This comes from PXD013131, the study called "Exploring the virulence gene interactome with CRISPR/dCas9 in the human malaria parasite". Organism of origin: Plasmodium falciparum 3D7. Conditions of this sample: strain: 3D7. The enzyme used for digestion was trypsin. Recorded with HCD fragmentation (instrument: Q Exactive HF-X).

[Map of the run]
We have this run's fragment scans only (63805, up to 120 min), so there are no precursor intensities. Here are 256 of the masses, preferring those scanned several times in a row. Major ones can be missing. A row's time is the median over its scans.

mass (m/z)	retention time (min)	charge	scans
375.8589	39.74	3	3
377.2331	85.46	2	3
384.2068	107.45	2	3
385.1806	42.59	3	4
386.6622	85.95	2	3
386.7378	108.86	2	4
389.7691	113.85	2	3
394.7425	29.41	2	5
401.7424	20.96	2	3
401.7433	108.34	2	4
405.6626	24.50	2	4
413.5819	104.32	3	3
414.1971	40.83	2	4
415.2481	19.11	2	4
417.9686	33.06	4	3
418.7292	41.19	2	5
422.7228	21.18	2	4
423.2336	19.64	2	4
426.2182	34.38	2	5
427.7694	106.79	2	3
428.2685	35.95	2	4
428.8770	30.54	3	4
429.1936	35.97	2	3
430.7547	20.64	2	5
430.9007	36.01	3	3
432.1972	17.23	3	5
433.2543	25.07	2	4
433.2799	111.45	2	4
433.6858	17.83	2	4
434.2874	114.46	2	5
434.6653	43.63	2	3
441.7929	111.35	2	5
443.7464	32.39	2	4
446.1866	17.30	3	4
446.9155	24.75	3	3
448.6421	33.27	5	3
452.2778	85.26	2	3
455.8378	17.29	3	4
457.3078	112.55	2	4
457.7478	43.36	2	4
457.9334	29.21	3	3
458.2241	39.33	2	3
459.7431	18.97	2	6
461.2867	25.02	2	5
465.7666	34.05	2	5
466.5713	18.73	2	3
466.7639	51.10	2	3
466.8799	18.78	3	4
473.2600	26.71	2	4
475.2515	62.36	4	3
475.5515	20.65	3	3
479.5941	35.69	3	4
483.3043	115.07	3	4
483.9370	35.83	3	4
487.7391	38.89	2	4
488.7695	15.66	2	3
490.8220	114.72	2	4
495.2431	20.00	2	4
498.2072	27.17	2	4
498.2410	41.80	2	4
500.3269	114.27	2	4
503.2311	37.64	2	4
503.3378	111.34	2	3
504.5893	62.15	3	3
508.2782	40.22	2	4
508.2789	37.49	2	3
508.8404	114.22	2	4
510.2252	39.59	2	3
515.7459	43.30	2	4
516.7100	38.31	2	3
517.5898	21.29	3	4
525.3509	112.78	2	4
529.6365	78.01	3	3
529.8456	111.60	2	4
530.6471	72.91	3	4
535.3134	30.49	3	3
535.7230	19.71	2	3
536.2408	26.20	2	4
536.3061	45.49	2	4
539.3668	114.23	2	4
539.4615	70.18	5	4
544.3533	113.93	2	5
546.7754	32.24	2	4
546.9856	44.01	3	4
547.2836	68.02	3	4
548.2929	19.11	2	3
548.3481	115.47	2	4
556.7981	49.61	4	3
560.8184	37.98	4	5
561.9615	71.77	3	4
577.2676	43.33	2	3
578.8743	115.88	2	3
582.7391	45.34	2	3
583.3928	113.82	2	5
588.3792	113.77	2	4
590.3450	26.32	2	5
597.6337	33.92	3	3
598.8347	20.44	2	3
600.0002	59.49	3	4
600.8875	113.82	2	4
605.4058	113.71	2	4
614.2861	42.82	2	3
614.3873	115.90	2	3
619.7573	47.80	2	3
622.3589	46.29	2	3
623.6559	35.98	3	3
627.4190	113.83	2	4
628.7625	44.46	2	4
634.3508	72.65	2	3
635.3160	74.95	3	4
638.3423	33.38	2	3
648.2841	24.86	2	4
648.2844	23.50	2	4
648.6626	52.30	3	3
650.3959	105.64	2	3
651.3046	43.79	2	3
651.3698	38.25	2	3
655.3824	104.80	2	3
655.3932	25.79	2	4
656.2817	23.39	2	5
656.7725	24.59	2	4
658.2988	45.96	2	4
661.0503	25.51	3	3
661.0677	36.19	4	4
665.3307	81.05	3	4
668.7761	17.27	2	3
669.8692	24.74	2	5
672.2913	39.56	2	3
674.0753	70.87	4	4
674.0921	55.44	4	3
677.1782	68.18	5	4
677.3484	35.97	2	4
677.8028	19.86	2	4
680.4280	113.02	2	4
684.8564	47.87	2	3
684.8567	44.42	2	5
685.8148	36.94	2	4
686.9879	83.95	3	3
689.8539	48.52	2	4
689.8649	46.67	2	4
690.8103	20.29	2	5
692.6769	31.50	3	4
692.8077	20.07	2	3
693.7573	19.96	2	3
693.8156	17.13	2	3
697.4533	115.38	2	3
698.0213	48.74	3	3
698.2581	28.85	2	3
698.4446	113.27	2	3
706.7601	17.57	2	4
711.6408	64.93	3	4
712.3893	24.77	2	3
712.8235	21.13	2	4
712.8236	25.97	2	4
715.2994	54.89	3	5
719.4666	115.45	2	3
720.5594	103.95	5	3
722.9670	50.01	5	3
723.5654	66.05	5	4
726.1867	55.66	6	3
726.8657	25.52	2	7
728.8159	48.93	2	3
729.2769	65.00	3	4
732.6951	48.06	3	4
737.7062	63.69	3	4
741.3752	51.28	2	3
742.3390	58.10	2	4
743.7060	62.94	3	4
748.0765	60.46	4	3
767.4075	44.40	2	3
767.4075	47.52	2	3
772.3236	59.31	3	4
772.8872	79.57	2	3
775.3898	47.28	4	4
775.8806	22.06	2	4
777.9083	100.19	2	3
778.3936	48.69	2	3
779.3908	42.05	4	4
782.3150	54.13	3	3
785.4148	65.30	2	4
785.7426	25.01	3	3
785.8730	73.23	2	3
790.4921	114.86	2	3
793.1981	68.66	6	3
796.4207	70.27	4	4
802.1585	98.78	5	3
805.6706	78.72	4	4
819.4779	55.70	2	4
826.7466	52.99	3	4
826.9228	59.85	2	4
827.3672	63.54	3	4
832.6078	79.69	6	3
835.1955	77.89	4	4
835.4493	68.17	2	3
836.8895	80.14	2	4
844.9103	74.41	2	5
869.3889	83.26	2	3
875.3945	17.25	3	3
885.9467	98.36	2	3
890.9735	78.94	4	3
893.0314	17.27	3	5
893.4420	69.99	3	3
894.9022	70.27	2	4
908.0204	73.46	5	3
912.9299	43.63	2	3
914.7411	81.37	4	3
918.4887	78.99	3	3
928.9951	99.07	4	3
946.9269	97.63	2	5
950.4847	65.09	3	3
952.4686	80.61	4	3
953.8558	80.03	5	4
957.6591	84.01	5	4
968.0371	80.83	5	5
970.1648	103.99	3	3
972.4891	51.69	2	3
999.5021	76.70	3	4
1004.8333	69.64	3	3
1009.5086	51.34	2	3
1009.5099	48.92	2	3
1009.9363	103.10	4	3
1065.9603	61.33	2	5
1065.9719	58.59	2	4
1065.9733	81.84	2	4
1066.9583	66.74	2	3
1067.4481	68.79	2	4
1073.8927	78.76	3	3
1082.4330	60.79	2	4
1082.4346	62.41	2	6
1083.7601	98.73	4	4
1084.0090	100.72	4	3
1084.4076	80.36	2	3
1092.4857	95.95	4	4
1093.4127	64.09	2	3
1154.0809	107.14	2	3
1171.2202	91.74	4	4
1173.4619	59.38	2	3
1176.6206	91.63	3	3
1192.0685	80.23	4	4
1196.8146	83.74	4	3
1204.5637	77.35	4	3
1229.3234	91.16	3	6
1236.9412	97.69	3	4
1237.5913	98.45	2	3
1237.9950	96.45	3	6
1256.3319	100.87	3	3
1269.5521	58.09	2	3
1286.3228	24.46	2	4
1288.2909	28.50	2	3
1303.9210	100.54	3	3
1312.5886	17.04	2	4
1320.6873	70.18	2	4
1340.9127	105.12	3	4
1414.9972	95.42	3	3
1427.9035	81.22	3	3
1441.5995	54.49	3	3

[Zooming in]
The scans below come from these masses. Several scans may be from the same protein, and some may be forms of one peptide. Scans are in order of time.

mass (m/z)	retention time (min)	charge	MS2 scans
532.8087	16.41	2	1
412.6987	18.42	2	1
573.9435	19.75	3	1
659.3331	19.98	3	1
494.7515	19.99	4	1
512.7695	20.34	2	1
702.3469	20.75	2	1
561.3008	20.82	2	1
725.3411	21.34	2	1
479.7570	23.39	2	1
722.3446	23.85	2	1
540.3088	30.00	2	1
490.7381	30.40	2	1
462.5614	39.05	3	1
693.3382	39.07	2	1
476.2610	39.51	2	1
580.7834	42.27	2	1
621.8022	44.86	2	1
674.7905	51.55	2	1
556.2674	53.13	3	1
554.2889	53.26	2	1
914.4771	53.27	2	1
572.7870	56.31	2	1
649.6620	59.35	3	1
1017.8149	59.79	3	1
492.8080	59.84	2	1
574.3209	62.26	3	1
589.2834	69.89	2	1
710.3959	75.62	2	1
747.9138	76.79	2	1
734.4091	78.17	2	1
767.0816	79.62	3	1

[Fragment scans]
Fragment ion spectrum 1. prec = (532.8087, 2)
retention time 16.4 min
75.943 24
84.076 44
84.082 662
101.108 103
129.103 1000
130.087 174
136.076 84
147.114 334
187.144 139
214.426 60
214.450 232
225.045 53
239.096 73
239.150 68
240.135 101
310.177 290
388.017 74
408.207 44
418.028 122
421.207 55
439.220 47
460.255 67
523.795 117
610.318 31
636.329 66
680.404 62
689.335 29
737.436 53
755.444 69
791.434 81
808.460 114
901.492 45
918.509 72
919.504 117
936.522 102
Peak labels: 84.082 (imm. K-17); 101.108 (a1); 129.103 (y1-18); 130.087 (y1-17); 136.076 (imm. Y); 147.114 (y1); 239.150 (b2-18); 240.135 (b2-17); 310.177 (y2); 421.207 (y3-18); 439.220 (y3); 460.255 (y7-17^2); 680.404 (y5); 737.436 (b6-18); 755.444 (b6); 791.434 (y6-17); 808.460 (y6); 918.509 (b7); 936.522 (y7)
Plausible peptides:
  KQQLKEYK (very strong, 99%)

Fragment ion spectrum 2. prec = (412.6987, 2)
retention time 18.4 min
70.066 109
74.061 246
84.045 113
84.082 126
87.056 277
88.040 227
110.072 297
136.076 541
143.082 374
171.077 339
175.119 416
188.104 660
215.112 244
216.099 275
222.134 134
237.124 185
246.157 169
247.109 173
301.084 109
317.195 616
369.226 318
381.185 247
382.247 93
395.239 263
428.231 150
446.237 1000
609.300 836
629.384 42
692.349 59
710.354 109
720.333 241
Peak labels: 74.061 (imm. T); 84.045 (imm. E-18); 87.056 (a1); 136.076 (imm. Y); 143.082 (int(AA)); 175.119 (y1); 188.104 (a2); 215.112 (y4-17^2); 216.099 (b2); 246.157 (y2); 317.195 (y3); 428.231 (y4-18); 446.237 (y4); 609.300 (y5); 710.354 (y6)
Plausible peptides:
  NTYEAAR (very strong, 99%)

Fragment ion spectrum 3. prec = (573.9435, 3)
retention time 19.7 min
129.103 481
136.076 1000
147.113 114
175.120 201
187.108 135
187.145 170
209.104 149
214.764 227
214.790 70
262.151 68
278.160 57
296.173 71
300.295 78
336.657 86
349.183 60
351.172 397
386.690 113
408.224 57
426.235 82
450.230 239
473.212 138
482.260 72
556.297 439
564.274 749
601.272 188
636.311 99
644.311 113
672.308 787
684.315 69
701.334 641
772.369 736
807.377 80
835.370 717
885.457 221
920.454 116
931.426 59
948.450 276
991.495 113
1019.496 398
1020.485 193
Peak labels: 136.076 (imm. Y); 175.120 (y1); 209.104 (int(AH)); 262.151 (y2); 336.657 (b6^2); 349.183 (y3); 351.172 (y6^2); 386.690 (y7^2); 450.230 (y4); 473.212 (b4); 564.274 (y5); 601.272 (b5); 644.311 (a6); 672.308 (b6); 684.315 (y6-17); 701.334 (y6); 772.369 (y7); 807.377 (a7); 835.370 (b7); 885.457 (y8); 920.454 (a8); 931.426 (b8-17); 948.450 (b8); 991.495 (a9); 1019.496 (b9)
Plausible peptides:
  NRSDQAYIAHNTSSR (very strong, 99%)

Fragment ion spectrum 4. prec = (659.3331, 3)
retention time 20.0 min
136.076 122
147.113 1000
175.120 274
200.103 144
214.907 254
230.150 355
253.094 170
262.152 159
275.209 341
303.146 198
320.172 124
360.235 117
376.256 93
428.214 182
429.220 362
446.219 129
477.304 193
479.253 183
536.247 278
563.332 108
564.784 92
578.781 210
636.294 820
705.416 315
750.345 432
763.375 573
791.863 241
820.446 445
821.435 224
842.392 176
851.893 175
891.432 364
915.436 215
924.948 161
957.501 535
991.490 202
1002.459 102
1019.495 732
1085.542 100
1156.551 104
Peak labels: 136.076 (imm. Y); 147.113 (y1); 230.150 (y4-18^2); 253.094 (int(HD)); 275.209 (y2); 303.146 (b2-17); 320.172 (b2); 376.256 (y3); 446.219 (b7^2); 477.304 (y4); 479.253 (y8^2); 536.247 (b4); 578.781 (b9^2); 636.294 (b10^2); 705.416 (y6); 750.345 (b12^2); 763.375 (b6); 791.863 (b13-18^2); 820.446 (y7); 842.392 (b14-18^2); 891.432 (b7); 915.436 (b15^2); 957.501 (y8); 1002.459 (b8-17); 1019.495 (b8); 1156.551 (b9)
Plausible peptides:
  YRSELNQQHDVETTKK (very strong, 99%)

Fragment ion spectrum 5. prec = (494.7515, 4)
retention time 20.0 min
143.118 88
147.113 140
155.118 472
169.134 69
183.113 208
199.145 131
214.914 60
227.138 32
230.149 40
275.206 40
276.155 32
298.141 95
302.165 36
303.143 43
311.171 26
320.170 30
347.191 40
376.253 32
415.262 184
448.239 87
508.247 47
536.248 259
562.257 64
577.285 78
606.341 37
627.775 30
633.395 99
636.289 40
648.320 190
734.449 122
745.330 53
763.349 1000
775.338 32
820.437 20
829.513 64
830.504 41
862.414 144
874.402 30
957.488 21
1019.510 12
The same neutral mass as scan 4, at another charge and at about the same time. The peaks in common include scan 4's b2, b4, b10^2, y1, y2, y3, y7 and y8.
Peak labels: 147.113 (y1); 230.149 (y4-18^2); 275.206 (y2); 303.143 (b2-17); 320.170 (b2); 376.253 (y3); 508.247 (a4); 536.248 (b4); 606.341 (y5); 627.775 (b10-17^2); 636.289 (b10^2); 820.437 (y7); 874.402 (b7-17); 957.488 (y8)
Plausible peptides:
  YRSELNQQHDVETTKK (very strong, 99%)

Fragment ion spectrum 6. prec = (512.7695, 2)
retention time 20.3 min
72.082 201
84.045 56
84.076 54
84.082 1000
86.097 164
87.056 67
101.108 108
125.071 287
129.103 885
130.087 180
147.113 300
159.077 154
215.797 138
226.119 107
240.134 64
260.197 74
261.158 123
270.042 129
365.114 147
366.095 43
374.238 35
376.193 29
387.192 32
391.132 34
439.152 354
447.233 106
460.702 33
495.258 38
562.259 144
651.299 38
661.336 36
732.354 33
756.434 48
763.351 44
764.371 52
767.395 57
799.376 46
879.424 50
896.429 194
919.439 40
Peak labels: 84.045 (imm. E-18); 84.082 (imm. K-17); 86.097 (imm. L/I); 87.056 (imm. N); 101.108 (a1); 129.103 (y1-18); 130.087 (y1-17); 147.113 (y1); 240.134 (b2-18); 261.158 (y2); 374.238 (y3); 387.192 (b3); 651.299 (b5); 764.371 (b6); 767.395 (y6); 879.424 (y7-17); 896.429 (y7)
Plausible peptides:
  KEEYTINK (very strong, 99%)

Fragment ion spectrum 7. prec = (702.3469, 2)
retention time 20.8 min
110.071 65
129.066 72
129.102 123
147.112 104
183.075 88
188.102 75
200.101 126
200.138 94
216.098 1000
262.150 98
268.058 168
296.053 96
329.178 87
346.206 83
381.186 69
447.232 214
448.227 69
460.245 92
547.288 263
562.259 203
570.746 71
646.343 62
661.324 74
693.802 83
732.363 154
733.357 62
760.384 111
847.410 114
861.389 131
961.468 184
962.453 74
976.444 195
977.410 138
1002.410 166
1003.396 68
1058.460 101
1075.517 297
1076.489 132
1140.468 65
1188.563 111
Peak labels: 129.102 (y1-18); 147.112 (y1); 188.102 (a2); 200.101 (int(AQ)); 216.098 (b2); 329.178 (b3); 346.206 (y3); 460.245 (y4); 547.288 (y5); 646.343 (y6); 760.384 (y7); 847.410 (y8); 961.468 (y9); 1058.460 (b10); 1075.517 (y10)
Plausible peptides:
  TNINNSNVSNAQK (very strong, 99%)

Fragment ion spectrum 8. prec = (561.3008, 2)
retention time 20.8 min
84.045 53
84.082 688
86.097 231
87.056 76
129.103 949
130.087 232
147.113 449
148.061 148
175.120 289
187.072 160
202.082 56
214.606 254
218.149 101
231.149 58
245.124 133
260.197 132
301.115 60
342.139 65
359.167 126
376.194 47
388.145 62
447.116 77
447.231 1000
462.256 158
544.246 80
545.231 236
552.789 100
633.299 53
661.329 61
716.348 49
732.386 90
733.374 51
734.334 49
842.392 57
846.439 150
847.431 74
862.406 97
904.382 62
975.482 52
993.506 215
Peak labels: 84.045 (imm. E-18); 84.082 (imm. K-17); 86.097 (imm. L/I); 87.056 (imm. N); 129.103 (y1-18); 130.087 (y1-17); 147.113 (y1); 260.197 (y2); 359.167 (b6-17^2); 552.789 (precursor-17^2); 633.299 (b5); 716.348 (b6-18); 732.386 (y6); 734.334 (b6); 846.439 (y7); 862.406 (b7); 975.482 (b8); 993.506 (y8)
Plausible peptides:
  KFNNETQIK (very strong, 99%)

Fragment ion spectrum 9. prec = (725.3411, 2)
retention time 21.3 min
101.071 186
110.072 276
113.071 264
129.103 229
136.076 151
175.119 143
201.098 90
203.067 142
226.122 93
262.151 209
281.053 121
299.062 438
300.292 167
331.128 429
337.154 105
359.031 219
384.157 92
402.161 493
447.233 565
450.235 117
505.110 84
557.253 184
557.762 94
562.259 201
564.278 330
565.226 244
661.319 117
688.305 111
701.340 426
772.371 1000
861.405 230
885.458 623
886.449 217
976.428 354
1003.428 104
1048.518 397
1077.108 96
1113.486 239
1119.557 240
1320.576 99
Against scan 3, this peptide measures about 270.14 Da lighter. Recurring here: that scan's y1, y2, y4, y5, y6, y7 and y8. Shifted by that mass: that scan's b4 to 203.067 (b2 here), b5 to 331.128 (b3 here), b6 to 402.161 (b4 here), b7 to 565.226 (b5 here).
Peak labels: 101.071 (imm. Q); 110.072 (imm. H); 136.076 (imm. Y); 175.119 (y1); 203.067 (b2); 262.151 (y2); 331.128 (b3); 384.157 (b4-18); 402.161 (b4); 450.235 (y4); 564.278 (y5); 565.226 (b5); 701.340 (y6); 772.371 (y7); 885.458 (y8); 1048.518 (y9); 1119.557 (y10)
Plausible peptides:
  SDQAYIAHNTSSR (very strong, 99%)

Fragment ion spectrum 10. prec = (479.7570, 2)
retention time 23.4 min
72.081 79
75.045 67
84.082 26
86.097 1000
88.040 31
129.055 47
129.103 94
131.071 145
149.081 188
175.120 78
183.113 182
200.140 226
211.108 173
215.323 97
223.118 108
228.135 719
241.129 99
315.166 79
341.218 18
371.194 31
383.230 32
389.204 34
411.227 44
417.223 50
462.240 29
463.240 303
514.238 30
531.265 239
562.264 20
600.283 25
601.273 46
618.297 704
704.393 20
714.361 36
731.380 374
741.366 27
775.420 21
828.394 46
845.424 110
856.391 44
Peak labels: 86.097 (imm. L/I); 175.120 (y1); 200.140 (a2); 211.108 (b2-17); 228.135 (b2); 315.166 (int(NIS)); 341.218 (b3); 411.227 (b4-17); 417.223 (y3); 514.238 (y4-17); 531.265 (y4); 600.283 (y5-18); 601.273 (y5-17); 618.297 (y5); 714.361 (y6-17); 731.380 (y6); 828.394 (y7-17); 845.424 (y7)
Plausible peptides:
  LNISNQNR (very strong, 99%)

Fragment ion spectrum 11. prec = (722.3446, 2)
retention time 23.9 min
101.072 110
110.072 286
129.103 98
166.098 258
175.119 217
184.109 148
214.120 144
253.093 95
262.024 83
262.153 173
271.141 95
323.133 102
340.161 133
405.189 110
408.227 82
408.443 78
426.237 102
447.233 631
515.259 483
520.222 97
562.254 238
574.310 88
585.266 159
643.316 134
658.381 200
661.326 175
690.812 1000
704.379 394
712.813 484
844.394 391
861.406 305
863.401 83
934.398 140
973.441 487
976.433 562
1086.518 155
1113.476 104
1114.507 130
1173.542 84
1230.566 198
Peak labels: 101.072 (imm. Q); 175.119 (y1); 214.120 (b2); 271.141 (b3); 340.161 (b4-18); 515.259 (y4); 643.316 (y5); 844.394 (y7); 973.441 (y8); 1086.518 (y9); 1173.542 (y10); 1230.566 (y11)
Plausible peptides:
  VNGSIESNQPNER (very strong, 99%)

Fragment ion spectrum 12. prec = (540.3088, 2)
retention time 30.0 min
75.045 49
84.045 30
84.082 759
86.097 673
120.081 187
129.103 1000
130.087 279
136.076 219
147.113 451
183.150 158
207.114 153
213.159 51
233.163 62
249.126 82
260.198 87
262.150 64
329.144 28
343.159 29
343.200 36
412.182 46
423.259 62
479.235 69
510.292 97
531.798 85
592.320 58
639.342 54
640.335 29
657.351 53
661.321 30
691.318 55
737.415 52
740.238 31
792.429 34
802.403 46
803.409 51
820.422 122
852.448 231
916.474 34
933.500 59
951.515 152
Peak labels: 84.082 (imm. K-17); 86.097 (imm. L/I); 129.103 (y1-18); 130.087 (y1-17); 136.076 (imm. Y); 147.113 (y1); 260.198 (y2); 329.144 (int(VDN)); 343.159 (int(DNL)); 343.200 (b3); 423.259 (y3); 510.292 (y4); 531.798 (precursor-17^2); 639.342 (b6-18); 640.335 (b6-17); 657.351 (b6); 737.415 (y6); 792.429 (a7); 802.403 (b7-18); 803.409 (b7-17); 820.422 (b7); 852.448 (y7); 916.474 (b8-17); 933.500 (b8); 951.515 (y8)
Plausible peptides:
  KVDNLSYIK (very strong, 99%)

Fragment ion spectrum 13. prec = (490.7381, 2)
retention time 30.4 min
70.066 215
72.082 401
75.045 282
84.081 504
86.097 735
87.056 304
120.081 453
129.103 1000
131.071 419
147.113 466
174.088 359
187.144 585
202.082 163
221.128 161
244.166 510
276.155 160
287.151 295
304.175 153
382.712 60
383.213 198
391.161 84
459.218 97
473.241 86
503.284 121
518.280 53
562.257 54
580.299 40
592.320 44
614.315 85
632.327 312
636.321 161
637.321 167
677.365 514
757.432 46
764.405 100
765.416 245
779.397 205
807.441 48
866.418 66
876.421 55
Peak labels: 84.081 (imm. K-17); 86.097 (imm. L/I); 87.056 (a1); 120.081 (imm. F); 129.103 (y1-18); 147.113 (y1); 174.088 (a2); 202.082 (b2); 276.155 (y2); 391.161 (int(FEN)); 503.284 (y4); 614.315 (y5-18); 632.327 (y5); 779.397 (y6); 866.418 (y7)
Plausible peptides:
  NSFENIEK (very strong, 99%)

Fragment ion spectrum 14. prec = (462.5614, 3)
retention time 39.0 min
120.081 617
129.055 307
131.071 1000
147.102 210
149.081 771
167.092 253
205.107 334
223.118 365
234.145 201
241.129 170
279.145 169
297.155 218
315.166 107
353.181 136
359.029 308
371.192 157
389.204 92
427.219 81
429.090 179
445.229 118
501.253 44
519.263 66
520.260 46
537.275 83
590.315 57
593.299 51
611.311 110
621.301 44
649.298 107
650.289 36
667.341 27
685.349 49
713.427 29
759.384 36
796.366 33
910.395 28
Peak labels: 120.081 (imm. F); 234.145 (y2); 520.260 (b4); 590.315 (y5); 621.301 (a5); 649.298 (b5); 796.366 (b6); 910.395 (b7)
Plausible peptides:
  FTRDEFNLESK (very strong, 99%)

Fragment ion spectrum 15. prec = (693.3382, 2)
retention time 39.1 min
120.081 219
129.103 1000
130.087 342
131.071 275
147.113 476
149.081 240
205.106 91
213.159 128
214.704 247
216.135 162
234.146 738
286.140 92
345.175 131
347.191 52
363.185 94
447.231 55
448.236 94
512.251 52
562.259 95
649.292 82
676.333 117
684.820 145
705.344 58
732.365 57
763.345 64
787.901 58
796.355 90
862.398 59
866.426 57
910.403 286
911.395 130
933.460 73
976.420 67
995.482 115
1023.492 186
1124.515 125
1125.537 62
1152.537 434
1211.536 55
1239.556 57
The same neutral mass as scan 14, at another charge and at about the same time. The peaks in common include that scan's b5, b6, b7 and y2.
Peak labels: 120.081 (imm. F); 129.103 (y1-18); 130.087 (y1-17); 147.113 (y1); 216.135 (y2-18); 234.146 (y2); 345.175 (y3-18); 363.185 (y3); 512.251 (b8^2); 649.292 (b5); 684.820 (precursor-17^2); 796.355 (b6); 866.426 (y7); 910.403 (b7); 1023.492 (b8); 1152.537 (b9); 1239.556 (b10)
Plausible peptides:
  FTRDEFNLESK (very strong, 99%)

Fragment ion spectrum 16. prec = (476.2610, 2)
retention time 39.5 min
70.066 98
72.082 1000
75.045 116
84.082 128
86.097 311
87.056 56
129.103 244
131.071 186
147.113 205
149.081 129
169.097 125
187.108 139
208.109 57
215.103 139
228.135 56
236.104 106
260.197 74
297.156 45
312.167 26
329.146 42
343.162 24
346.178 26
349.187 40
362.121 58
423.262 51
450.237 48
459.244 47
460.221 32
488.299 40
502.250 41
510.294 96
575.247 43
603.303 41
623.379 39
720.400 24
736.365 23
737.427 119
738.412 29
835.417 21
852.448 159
Compared with scan 12, the neutral mass is about 128.10 Da lighter. Recurring here: that scan's y1, y2, y3, y4, y6 and y7. Moved by the same mass: scan 12's b3 to 215.103 (b2 here).
Peak labels: 72.082 (imm. V); 84.082 (imm. K-17); 86.097 (imm. L/I); 87.056 (imm. N); 129.103 (y1-18); 147.113 (y1); 187.108 (a2); 215.103 (b2); 228.135 (int(NL)); 260.197 (y2); 329.146 (b3); 343.162 (int(DNL)); 423.262 (y3); 510.294 (y4); 623.379 (y5); 720.400 (y6-17); 737.427 (y6); 835.417 (y7-17); 852.448 (y7)
Plausible peptides:
  VDNLSYIK (very strong, 99%)

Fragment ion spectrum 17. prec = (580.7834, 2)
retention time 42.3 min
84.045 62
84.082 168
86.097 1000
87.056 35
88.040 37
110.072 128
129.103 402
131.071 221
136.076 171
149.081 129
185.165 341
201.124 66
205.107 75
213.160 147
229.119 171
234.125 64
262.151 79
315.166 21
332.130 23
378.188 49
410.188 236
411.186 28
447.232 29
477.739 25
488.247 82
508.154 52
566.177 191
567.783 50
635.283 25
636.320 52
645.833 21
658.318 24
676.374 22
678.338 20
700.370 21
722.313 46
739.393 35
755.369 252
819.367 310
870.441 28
Peak labels: 84.045 (imm. E-18); 86.097 (imm. L/I); 88.040 (imm. D); 201.124 (a2); 229.119 (b2); 262.151 (y2); 332.130 (int(PSM(+15.99))); 378.188 (y7-64^2); 410.188 (y7^2); 488.247 (y4); 635.283 (y5); 658.318 (y6-64); 722.313 (y6); 755.369 (y7-64); 819.367 (y7)
Plausible peptides:
  LDIPSM(+15.99)PESR (very strong, 99%)

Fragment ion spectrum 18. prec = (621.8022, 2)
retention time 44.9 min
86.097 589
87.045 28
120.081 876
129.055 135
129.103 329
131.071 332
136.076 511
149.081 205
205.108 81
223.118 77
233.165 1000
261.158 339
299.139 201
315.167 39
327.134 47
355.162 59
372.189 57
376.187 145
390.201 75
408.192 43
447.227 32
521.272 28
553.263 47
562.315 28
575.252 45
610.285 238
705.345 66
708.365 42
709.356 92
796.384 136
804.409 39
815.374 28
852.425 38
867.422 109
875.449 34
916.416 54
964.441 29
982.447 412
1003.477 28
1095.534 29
Peak labels: 86.097 (imm. L/I); 120.081 (imm. F); 129.103 (y1-18); 136.076 (imm. Y); 233.165 (a2); 261.158 (b2); 315.167 (int(ASVG)); 372.189 (y3-18); 376.187 (b3); 390.201 (y3); 447.227 (b4); 553.263 (y4); 610.285 (y5); 709.356 (y6); 796.384 (y7); 867.422 (y8); 964.441 (b9-18); 982.447 (b9); 1095.534 (y10)
Plausible peptides:
  FIDASVGYENK (very strong, 99%)

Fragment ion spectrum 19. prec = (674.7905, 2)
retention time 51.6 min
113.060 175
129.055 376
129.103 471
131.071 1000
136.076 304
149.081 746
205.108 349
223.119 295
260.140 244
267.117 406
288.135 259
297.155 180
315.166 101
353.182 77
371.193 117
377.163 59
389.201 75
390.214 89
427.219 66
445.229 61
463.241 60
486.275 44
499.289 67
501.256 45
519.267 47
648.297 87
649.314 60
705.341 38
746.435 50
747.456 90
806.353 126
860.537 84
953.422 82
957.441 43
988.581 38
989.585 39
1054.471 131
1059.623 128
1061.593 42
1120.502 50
Peak labels: 129.103 (y1-18); 136.076 (imm. Y); 267.117 (a2); 377.163 (y3); 806.353 (y7); 953.422 (y8); 1054.471 (y9)
Plausible peptides:
  MYTFSDNIDDK (strong, 90%)

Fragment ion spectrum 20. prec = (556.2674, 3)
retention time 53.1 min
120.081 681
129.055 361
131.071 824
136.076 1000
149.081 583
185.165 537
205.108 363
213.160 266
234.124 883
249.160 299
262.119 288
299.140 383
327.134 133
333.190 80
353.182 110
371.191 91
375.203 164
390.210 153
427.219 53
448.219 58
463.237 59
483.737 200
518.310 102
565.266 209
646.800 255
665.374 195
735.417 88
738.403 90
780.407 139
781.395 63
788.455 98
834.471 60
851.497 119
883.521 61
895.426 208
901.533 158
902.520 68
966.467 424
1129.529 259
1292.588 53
Peak labels: 120.081 (imm. F); 136.076 (imm. Y); 234.124 (a2); 262.119 (b2); 299.140 (int(YY-28)); 327.134 (int(YY)); 333.190 (y5^2); 375.203 (b3); 390.210 (y3); 448.219 (y7^2); 483.737 (y8^2); 518.310 (y4); 565.266 (y9^2); 646.800 (y10^2); 665.374 (y5); 780.407 (y6); 895.426 (y7); 966.467 (y8); 1129.529 (y9); 1292.588 (y10)
Plausible peptides:
  NFIYYADDFKNTR (very strong, 99%)

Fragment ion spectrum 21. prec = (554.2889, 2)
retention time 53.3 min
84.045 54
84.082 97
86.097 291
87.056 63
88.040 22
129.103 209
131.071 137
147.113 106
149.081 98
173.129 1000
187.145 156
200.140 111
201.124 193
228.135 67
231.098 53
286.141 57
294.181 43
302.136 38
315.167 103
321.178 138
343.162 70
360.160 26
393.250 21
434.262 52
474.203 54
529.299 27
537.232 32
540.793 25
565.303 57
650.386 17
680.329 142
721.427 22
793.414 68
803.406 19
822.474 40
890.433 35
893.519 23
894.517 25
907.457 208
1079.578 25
Peak labels: 84.082 (imm. K-17); 86.097 (imm. L/I); 87.056 (imm. N); 88.040 (imm. D); 129.103 (y1-18); 147.113 (y1); 173.129 (a2); 200.140 (int(IN-28)); 201.124 (b2); 228.135 (int(IN)); 315.167 (b3); 321.178 (y3); 343.162 (int(NID)); 360.160 (int(IDM)); 434.262 (y4); 474.203 (int(NIDM)); 565.303 (y5); 680.329 (y6); 793.414 (y7); 890.433 (y8-17); 907.457 (y8)
Plausible peptides:
  SINIDMISSK (very strong, 99%)
Apparently also in the isolation window: TLKGETTTEAVDAATAEKVFK, 4+, precursor 553.29. Ions: 294.181 (y2); 393.250 (y3); 529.299 (b5); 650.386 (y5); 721.427 (y6); 822.474 (y7); 1079.578 (y10)

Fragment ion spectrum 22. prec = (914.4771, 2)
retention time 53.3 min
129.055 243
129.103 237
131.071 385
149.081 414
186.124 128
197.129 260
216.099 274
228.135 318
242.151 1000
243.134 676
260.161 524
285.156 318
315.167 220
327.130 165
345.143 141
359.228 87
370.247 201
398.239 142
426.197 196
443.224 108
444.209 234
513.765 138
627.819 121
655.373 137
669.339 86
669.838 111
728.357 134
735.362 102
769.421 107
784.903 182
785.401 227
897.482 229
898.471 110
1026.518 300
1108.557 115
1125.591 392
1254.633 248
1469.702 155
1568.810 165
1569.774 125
Peak labels: 216.099 (int(TN)); 228.135 (int(NL)); 242.151 (y2-18); 243.134 (y2-17); 260.161 (y2); 285.156 (b3); 315.167 (int(TNV)); 327.130 (int(ETN-18)); 345.143 (int(ETN)); 359.228 (y3); 370.247 (a4); 398.239 (b4); 443.224 (int(TNVQ)); 444.209 (int(VETN)); 513.765 (b9^2); 627.819 (b11^2); 655.373 (b6); 669.339 (b12-18^2); 669.838 (b12-17^2); 735.362 (b13^2); 769.421 (b7); 784.903 (b14^2); 785.401 (y7-17); 897.482 (b8); 1026.518 (b9); 1108.557 (b10-17); 1125.591 (b10); 1254.633 (b11); 1469.702 (b13); 1568.810 (b14)
Plausible peptides:
  IGNLKENQEVETNVQI (very strong, 99%)

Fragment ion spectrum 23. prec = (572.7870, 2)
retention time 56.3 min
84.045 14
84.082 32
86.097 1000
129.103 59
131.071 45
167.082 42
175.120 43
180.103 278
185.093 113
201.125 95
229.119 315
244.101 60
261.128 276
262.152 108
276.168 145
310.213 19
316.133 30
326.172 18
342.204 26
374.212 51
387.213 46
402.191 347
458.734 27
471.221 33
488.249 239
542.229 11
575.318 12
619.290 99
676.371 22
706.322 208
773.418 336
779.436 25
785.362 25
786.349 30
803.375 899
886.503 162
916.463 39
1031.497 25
Against scan 17, this peptide measures about 15.99 Da lighter. Recurring here: scan 17's b2, y2 and y4. Moved by the same mass, divided by the ion's charge: that scan's y5 to 619.290, y6 to 706.322, y7 to 803.375, y7^2 to 402.191.
Peak labels: 84.045 (imm. E-18); 86.097 (imm. L/I); 167.082 (int(PS-18)); 175.120 (y1); 185.093 (int(PS)); 201.125 (a2); 229.119 (b2); 262.152 (y2); 316.133 (int(PSM)); 326.172 (int(DIP)); 342.204 (b3); 402.191 (y7^2); 458.734 (y8^2); 471.221 (y4-17); 488.249 (y4); 542.229 (int(PSMPE)); 619.290 (y5); 706.322 (y6); 785.362 (y7-18); 786.349 (y7-17); 803.375 (y7); 916.463 (y8); 1031.497 (y9)
Plausible peptides:
  LDIPSMPESR (very strong, 99%)

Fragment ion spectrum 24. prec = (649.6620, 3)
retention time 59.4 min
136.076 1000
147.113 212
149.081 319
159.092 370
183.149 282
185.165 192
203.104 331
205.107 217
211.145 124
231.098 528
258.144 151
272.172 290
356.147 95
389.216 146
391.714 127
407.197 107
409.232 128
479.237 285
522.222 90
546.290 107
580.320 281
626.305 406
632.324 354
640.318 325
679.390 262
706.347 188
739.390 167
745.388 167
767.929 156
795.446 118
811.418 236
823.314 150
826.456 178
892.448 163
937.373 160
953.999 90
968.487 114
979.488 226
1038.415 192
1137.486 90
Peak labels: 147.113 (y1); 258.144 (y2-17); 389.216 (y3); 479.237 (b4); 626.305 (b5); 739.390 (b6); 745.388 (y6); 892.448 (y7); 968.487 (b8); 979.488 (y8)
Plausible peptides:
  HVQNFLTQSFENLNQK (very strong, 99%)

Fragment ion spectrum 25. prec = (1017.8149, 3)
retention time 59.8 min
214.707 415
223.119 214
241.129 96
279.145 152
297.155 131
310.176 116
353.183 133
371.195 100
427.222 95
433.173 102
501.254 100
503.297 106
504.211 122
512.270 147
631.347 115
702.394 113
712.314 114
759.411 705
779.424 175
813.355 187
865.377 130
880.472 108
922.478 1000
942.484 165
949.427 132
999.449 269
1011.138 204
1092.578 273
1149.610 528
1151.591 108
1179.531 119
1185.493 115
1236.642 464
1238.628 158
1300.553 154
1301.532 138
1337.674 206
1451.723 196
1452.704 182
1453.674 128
Peak labels: 433.173 (b4-18); 503.297 (y4); 504.211 (b5-18); 631.347 (y5); 702.394 (y6); 759.411 (y7); 865.377 (b8); 922.478 (y8); 1011.138 (precursor-18^3); 1092.578 (y10); 1149.610 (y11); 1179.531 (b12); 1236.642 (y12); 1337.674 (y13); 1451.723 (y14)
Plausible peptides:
  ETYGAQNTSGGIYGAQNTSGGIYGAQNTLR isolated at M+2 (strong, 90%)

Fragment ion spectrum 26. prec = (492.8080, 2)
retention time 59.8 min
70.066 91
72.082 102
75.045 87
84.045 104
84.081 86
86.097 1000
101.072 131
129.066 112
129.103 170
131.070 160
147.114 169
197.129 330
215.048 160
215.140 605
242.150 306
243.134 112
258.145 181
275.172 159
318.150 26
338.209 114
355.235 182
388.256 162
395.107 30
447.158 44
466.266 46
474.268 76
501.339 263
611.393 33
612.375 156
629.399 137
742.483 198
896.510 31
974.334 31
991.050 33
Peak labels: 84.045 (imm. E-18); 84.081 (imm. K-17); 86.097 (imm. L/I); 101.072 (imm. Q); 129.103 (y1-18); 147.114 (y1); 215.140 (a2); 242.150 (int(LQ)); 243.134 (b2); 258.145 (y2-17); 275.172 (y2); 338.209 (b3-18); 355.235 (int(ILQ)); 388.256 (y3); 466.266 (b4-18); 501.339 (y4); 612.375 (y5-17); 629.399 (y5); 742.483 (y6)
Plausible peptides:
  EILQLLQK (very strong, 99%)

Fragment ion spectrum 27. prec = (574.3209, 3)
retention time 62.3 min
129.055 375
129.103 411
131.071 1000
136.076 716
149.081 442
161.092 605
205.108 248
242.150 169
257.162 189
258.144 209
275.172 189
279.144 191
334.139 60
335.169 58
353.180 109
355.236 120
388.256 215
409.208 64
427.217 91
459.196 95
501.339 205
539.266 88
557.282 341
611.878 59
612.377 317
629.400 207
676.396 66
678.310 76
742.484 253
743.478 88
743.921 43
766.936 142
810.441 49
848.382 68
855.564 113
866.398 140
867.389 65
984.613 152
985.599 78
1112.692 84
Relative to scan 26, the neutral mass is about 736.34 Da heavier. The peaks in common include scan 26's y2, y3, y4, y5 and y6.
Peak labels: 129.103 (y1-18); 136.076 (imm. Y); 161.092 (a2); 242.150 (int(LQ)); 257.162 (y2-18); 258.144 (y2-17); 275.172 (y2); 334.139 (b3-18); 355.236 (int(ILQ)); 388.256 (y3); 501.339 (y4); 611.878 (y10-18^2); 612.377 (y5-17); 629.400 (y5); 676.396 (y11-18^2); 742.484 (y6); 766.936 (y12^2); 810.441 (y13^2); 848.382 (b7-18); 855.564 (y7); 866.398 (b7); 984.613 (y8); 1112.692 (y9)
Plausible peptides:
  TSYEQKEILQLLQK (very strong, 99%)

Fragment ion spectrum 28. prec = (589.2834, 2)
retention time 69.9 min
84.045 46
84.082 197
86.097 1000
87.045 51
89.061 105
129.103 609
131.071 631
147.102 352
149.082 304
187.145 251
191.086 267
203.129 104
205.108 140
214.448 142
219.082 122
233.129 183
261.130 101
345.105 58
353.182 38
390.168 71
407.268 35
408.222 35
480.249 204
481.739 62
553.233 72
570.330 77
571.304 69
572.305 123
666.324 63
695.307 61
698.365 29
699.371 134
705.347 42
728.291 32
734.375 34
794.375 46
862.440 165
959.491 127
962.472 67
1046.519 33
Peak labels: 84.045 (imm. E-18); 84.082 (imm. K-17); 86.097 (imm. L/I); 129.103 (y1-18); 191.086 (a2); 219.082 (b2); 390.168 (int(PYE)); 407.268 (y3); 480.249 (y7^2); 553.233 (int(PYEY)); 570.330 (y4); 699.371 (y5); 862.440 (y6); 959.491 (y7); 1046.519 (y8)
Plausible peptides:
  MSPYEYLFK (very strong, 99%)

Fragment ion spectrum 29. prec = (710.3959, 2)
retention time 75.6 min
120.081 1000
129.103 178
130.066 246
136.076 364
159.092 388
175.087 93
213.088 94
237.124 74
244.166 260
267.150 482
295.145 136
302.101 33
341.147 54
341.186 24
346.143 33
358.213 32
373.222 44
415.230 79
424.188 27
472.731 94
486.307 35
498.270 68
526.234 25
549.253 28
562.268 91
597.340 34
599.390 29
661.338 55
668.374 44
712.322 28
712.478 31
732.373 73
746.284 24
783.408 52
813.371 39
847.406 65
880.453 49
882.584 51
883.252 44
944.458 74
Peak labels: 136.076 (imm. Y); 373.222 (y3); 486.307 (y4); 599.390 (y5); 712.478 (y6); 882.584 (y8)
Plausible peptides:
  ASDTYGLILLPTR (strong, 90%)

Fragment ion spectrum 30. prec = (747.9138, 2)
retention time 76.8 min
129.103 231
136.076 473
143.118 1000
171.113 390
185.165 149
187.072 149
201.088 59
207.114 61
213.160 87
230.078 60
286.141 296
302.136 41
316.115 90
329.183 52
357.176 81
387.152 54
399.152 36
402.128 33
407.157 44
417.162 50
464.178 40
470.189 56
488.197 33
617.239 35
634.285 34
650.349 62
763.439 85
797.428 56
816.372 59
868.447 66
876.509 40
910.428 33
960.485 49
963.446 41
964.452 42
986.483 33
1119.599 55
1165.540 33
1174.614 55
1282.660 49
Peak labels: 129.103 (y1-18); 136.076 (imm. Y); 185.165 (a2); 213.160 (b2); 357.176 (int(NEI)); 407.157 (int(YNE)); 650.349 (y5); 763.439 (y6); 876.509 (y7); 1119.599 (y9); 1282.660 (y10)
Plausible peptides:
  VLYNEILFENIK (strong, 90%)

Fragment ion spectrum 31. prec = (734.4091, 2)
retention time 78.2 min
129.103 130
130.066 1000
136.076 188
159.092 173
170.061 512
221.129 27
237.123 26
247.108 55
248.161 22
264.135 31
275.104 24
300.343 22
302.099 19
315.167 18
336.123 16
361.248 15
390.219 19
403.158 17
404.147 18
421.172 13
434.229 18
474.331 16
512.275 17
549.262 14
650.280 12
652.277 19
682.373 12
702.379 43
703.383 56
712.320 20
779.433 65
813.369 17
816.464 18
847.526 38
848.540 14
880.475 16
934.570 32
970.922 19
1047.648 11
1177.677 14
Peak labels: 129.103 (y1-18); 136.076 (imm. Y); 264.135 (a2); 275.104 (b2-17); 361.248 (y3); 403.158 (b3-18); 404.147 (b3-17); 421.172 (b3); 474.331 (y4); 847.526 (y7); 934.570 (y8); 1047.648 (y9)
Plausible peptides:
  QYELSPYILTLK (strong, 90%)

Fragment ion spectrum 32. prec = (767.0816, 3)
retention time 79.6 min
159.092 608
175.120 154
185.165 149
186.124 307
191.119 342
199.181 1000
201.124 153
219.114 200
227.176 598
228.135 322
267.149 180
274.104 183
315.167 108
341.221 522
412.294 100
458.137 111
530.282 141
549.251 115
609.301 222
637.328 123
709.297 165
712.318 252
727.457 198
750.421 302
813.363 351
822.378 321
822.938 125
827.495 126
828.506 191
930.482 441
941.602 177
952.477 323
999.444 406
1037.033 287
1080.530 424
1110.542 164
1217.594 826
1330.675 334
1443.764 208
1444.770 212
Peak labels: 175.120 (y1); 199.181 (a2); 201.124 (int(VT)); 227.176 (b2); 228.135 (int(LN)); 315.167 (int(NVT)); 341.221 (b3); 609.301 (y10^2); 637.328 (y5); 750.421 (y6); 930.482 (y16^2); 952.477 (y8); 1037.033 (y18^2); 1080.530 (y9); 1217.594 (y10); 1330.675 (y11); 1443.764 (y12); 1444.770 (y12 13C)
Plausible peptides:
  ILNVTDTVLIHQSDIGEYLR (very strong, 99%)

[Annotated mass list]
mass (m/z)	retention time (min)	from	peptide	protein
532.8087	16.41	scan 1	KQQLKEYK	40S ribosomal protein S6 (Q8IDR9)
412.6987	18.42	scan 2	NTYEAAR	Large ribosomal subunit protein uL22 (Q8IDI5)
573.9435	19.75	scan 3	NRSDQAYIAHNTSSR	Nucleoporin NUP116/NSP116, putative (Q8IKA0)
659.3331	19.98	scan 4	YRSELNQQHDVETTKK	40S ribosomal protein S6 (Q8IDR9)
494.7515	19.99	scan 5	YRSELNQQHDVETTKK	40S ribosomal protein S6 (Q8IDR9)
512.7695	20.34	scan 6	KEEYTINK	PES
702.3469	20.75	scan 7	TNINNSNVSNAQK	Uncharacterized protein (Q8IIK7)
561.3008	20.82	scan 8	KFNNETQIK	Uncharacterized protein (Q8IIK7)
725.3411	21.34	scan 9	SDQAYIAHNTSSR	Nucleoporin NUP116/NSP116, putative (Q8IKA0)
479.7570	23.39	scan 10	LNISNQNR	Large ribosomal subunit protein uL22 (Q8IDI5)
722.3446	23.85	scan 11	VNGSIESNQPNER	26S proteasome regulatory subunit RPN7, putative (Q8II71)
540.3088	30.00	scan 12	KVDNLSYIK	Nucleoporin NUP116/NSP116, putative (Q8IKA0)
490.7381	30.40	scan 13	NSFENIEK	Ras-related protein Rab-11A (Q76NM4)
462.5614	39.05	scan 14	FTRDEFNLESK	Ras-related protein Rab-11A (Q76NM4)
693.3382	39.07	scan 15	FTRDEFNLESK	Ras-related protein Rab-11A (Q76NM4)
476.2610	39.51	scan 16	VDNLSYIK	Nucleoporin NUP116/NSP116, putative (Q8IKA0)
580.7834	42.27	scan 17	LDIPSM(+15.99)PESR	Ras-related protein Rab-2 (Q8I5A9)
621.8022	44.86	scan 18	FIDASVGYENK	Nucleoporin NUP116/NSP116, putative (Q8IKA0)
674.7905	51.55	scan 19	MYTFSDNIDDK	Eukaryotic translation initiation factor 3 subunit E (Q8I3I5)
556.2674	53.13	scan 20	NFIYYADDFKNTR	Nucleoporin NUP116/NSP116, putative (Q8IKA0)
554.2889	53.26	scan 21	SINIDMISSK	Eukaryotic translation initiation factor 3 subunit E (Q8I3I5)
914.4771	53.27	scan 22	IGNLKENQEVETNVQI	Nucleoporin NUP116/NSP116, putative (Q8IKA0)
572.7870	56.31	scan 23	LDIPSMPESR	Ras-related protein Rab-2 (Q8I5A9)
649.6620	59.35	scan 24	HVQNFLTQSFENLNQK	Exportin-1, putative (O77312)
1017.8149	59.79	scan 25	ETYGAQNTSGGIYGAQNTSGGIYGAQNTLR isolated at M+2	Nucleoporin NUP116/NSP116, putative (Q8IKA0)
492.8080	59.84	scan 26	EILQLLQK	Nucleoporin NUP116/NSP116, putative (Q8IKA0)
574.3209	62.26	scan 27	TSYEQKEILQLLQK	Nucleoporin NUP116/NSP116, putative (Q8IKA0)
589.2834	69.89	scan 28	MSPYEYLFK	Ras-related protein Rab-2 (Q8I5A9)
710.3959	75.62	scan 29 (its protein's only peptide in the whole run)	ASDTYGLILLPTR	RNA helicase (Q8I5E7) (rests on one peptide)
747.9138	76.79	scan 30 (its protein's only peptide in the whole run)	VLYNEILFENIK	Rhoptry neck protein 6 (O96229) (rests on one peptide)
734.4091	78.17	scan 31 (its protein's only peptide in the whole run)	QYELSPYILTLK	Plasmodium RESA N-terminal domain-containing protein (Q8IK60) (rests on one peptide)
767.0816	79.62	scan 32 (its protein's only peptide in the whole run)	ILNVTDTVLIHQSDIGEYLR	60S ribosome subunit biogenesis protein NIP7 homolog (Q8IKH0) (rests on one peptide)

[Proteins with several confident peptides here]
- Scans 1, 4 and 5: 2 peptides of 40S ribosomal protein S6 (PF3D7_1342000, Q8IDR9). These scans cover residues 202-209 and 215-230 of its 306 residues.
- Scans 2 and 10: 2 peptides of Large ribosomal subunit protein uL22 (PF3D7_1351400, Q8IDI5). These scans cover residues 28-34 and 183-190 of its 203 residues.
- Scans 3, 9, 12, 16, 18, 20, 22, 25, 26 and 27: 10 peptides of Nucleoporin NUP116/NSP116, putative (PF3D7_1473700, Q8IKA0). These scans cover residues 360-374, 454-483, 697-705, 941-954, 1139-1149, 1199-1211 and 1238-1253 of its 1253 residues.
- Scans 7 and 8: 2 peptides of Uncharacterized protein (PF3D7_1115800, Q8IIK7). These scans cover residues 98-106 and 180-192 of its 304 residues.
- Scans 13, 14 and 15: 2 peptides of Ras-related protein Rab-11A (PF3D7_1320600, Q76NM4). These scans cover residues 31-41 and 98-105 of its 216 residues.
- Scans 17, 23 and 28: 2 peptides of Ras-related protein Rab-2 (PF3D7_1231100, Q8I5A9). These scans cover residues 1-9 and 198-207 of its 213 residues.
- Scans 19 and 21: 2 peptides of Eukaryotic translation initiation factor 3 subunit E (PF3D7_0528200, Q8I3I5). These scans cover residues 125-135 and 396-405 of its 517 residues.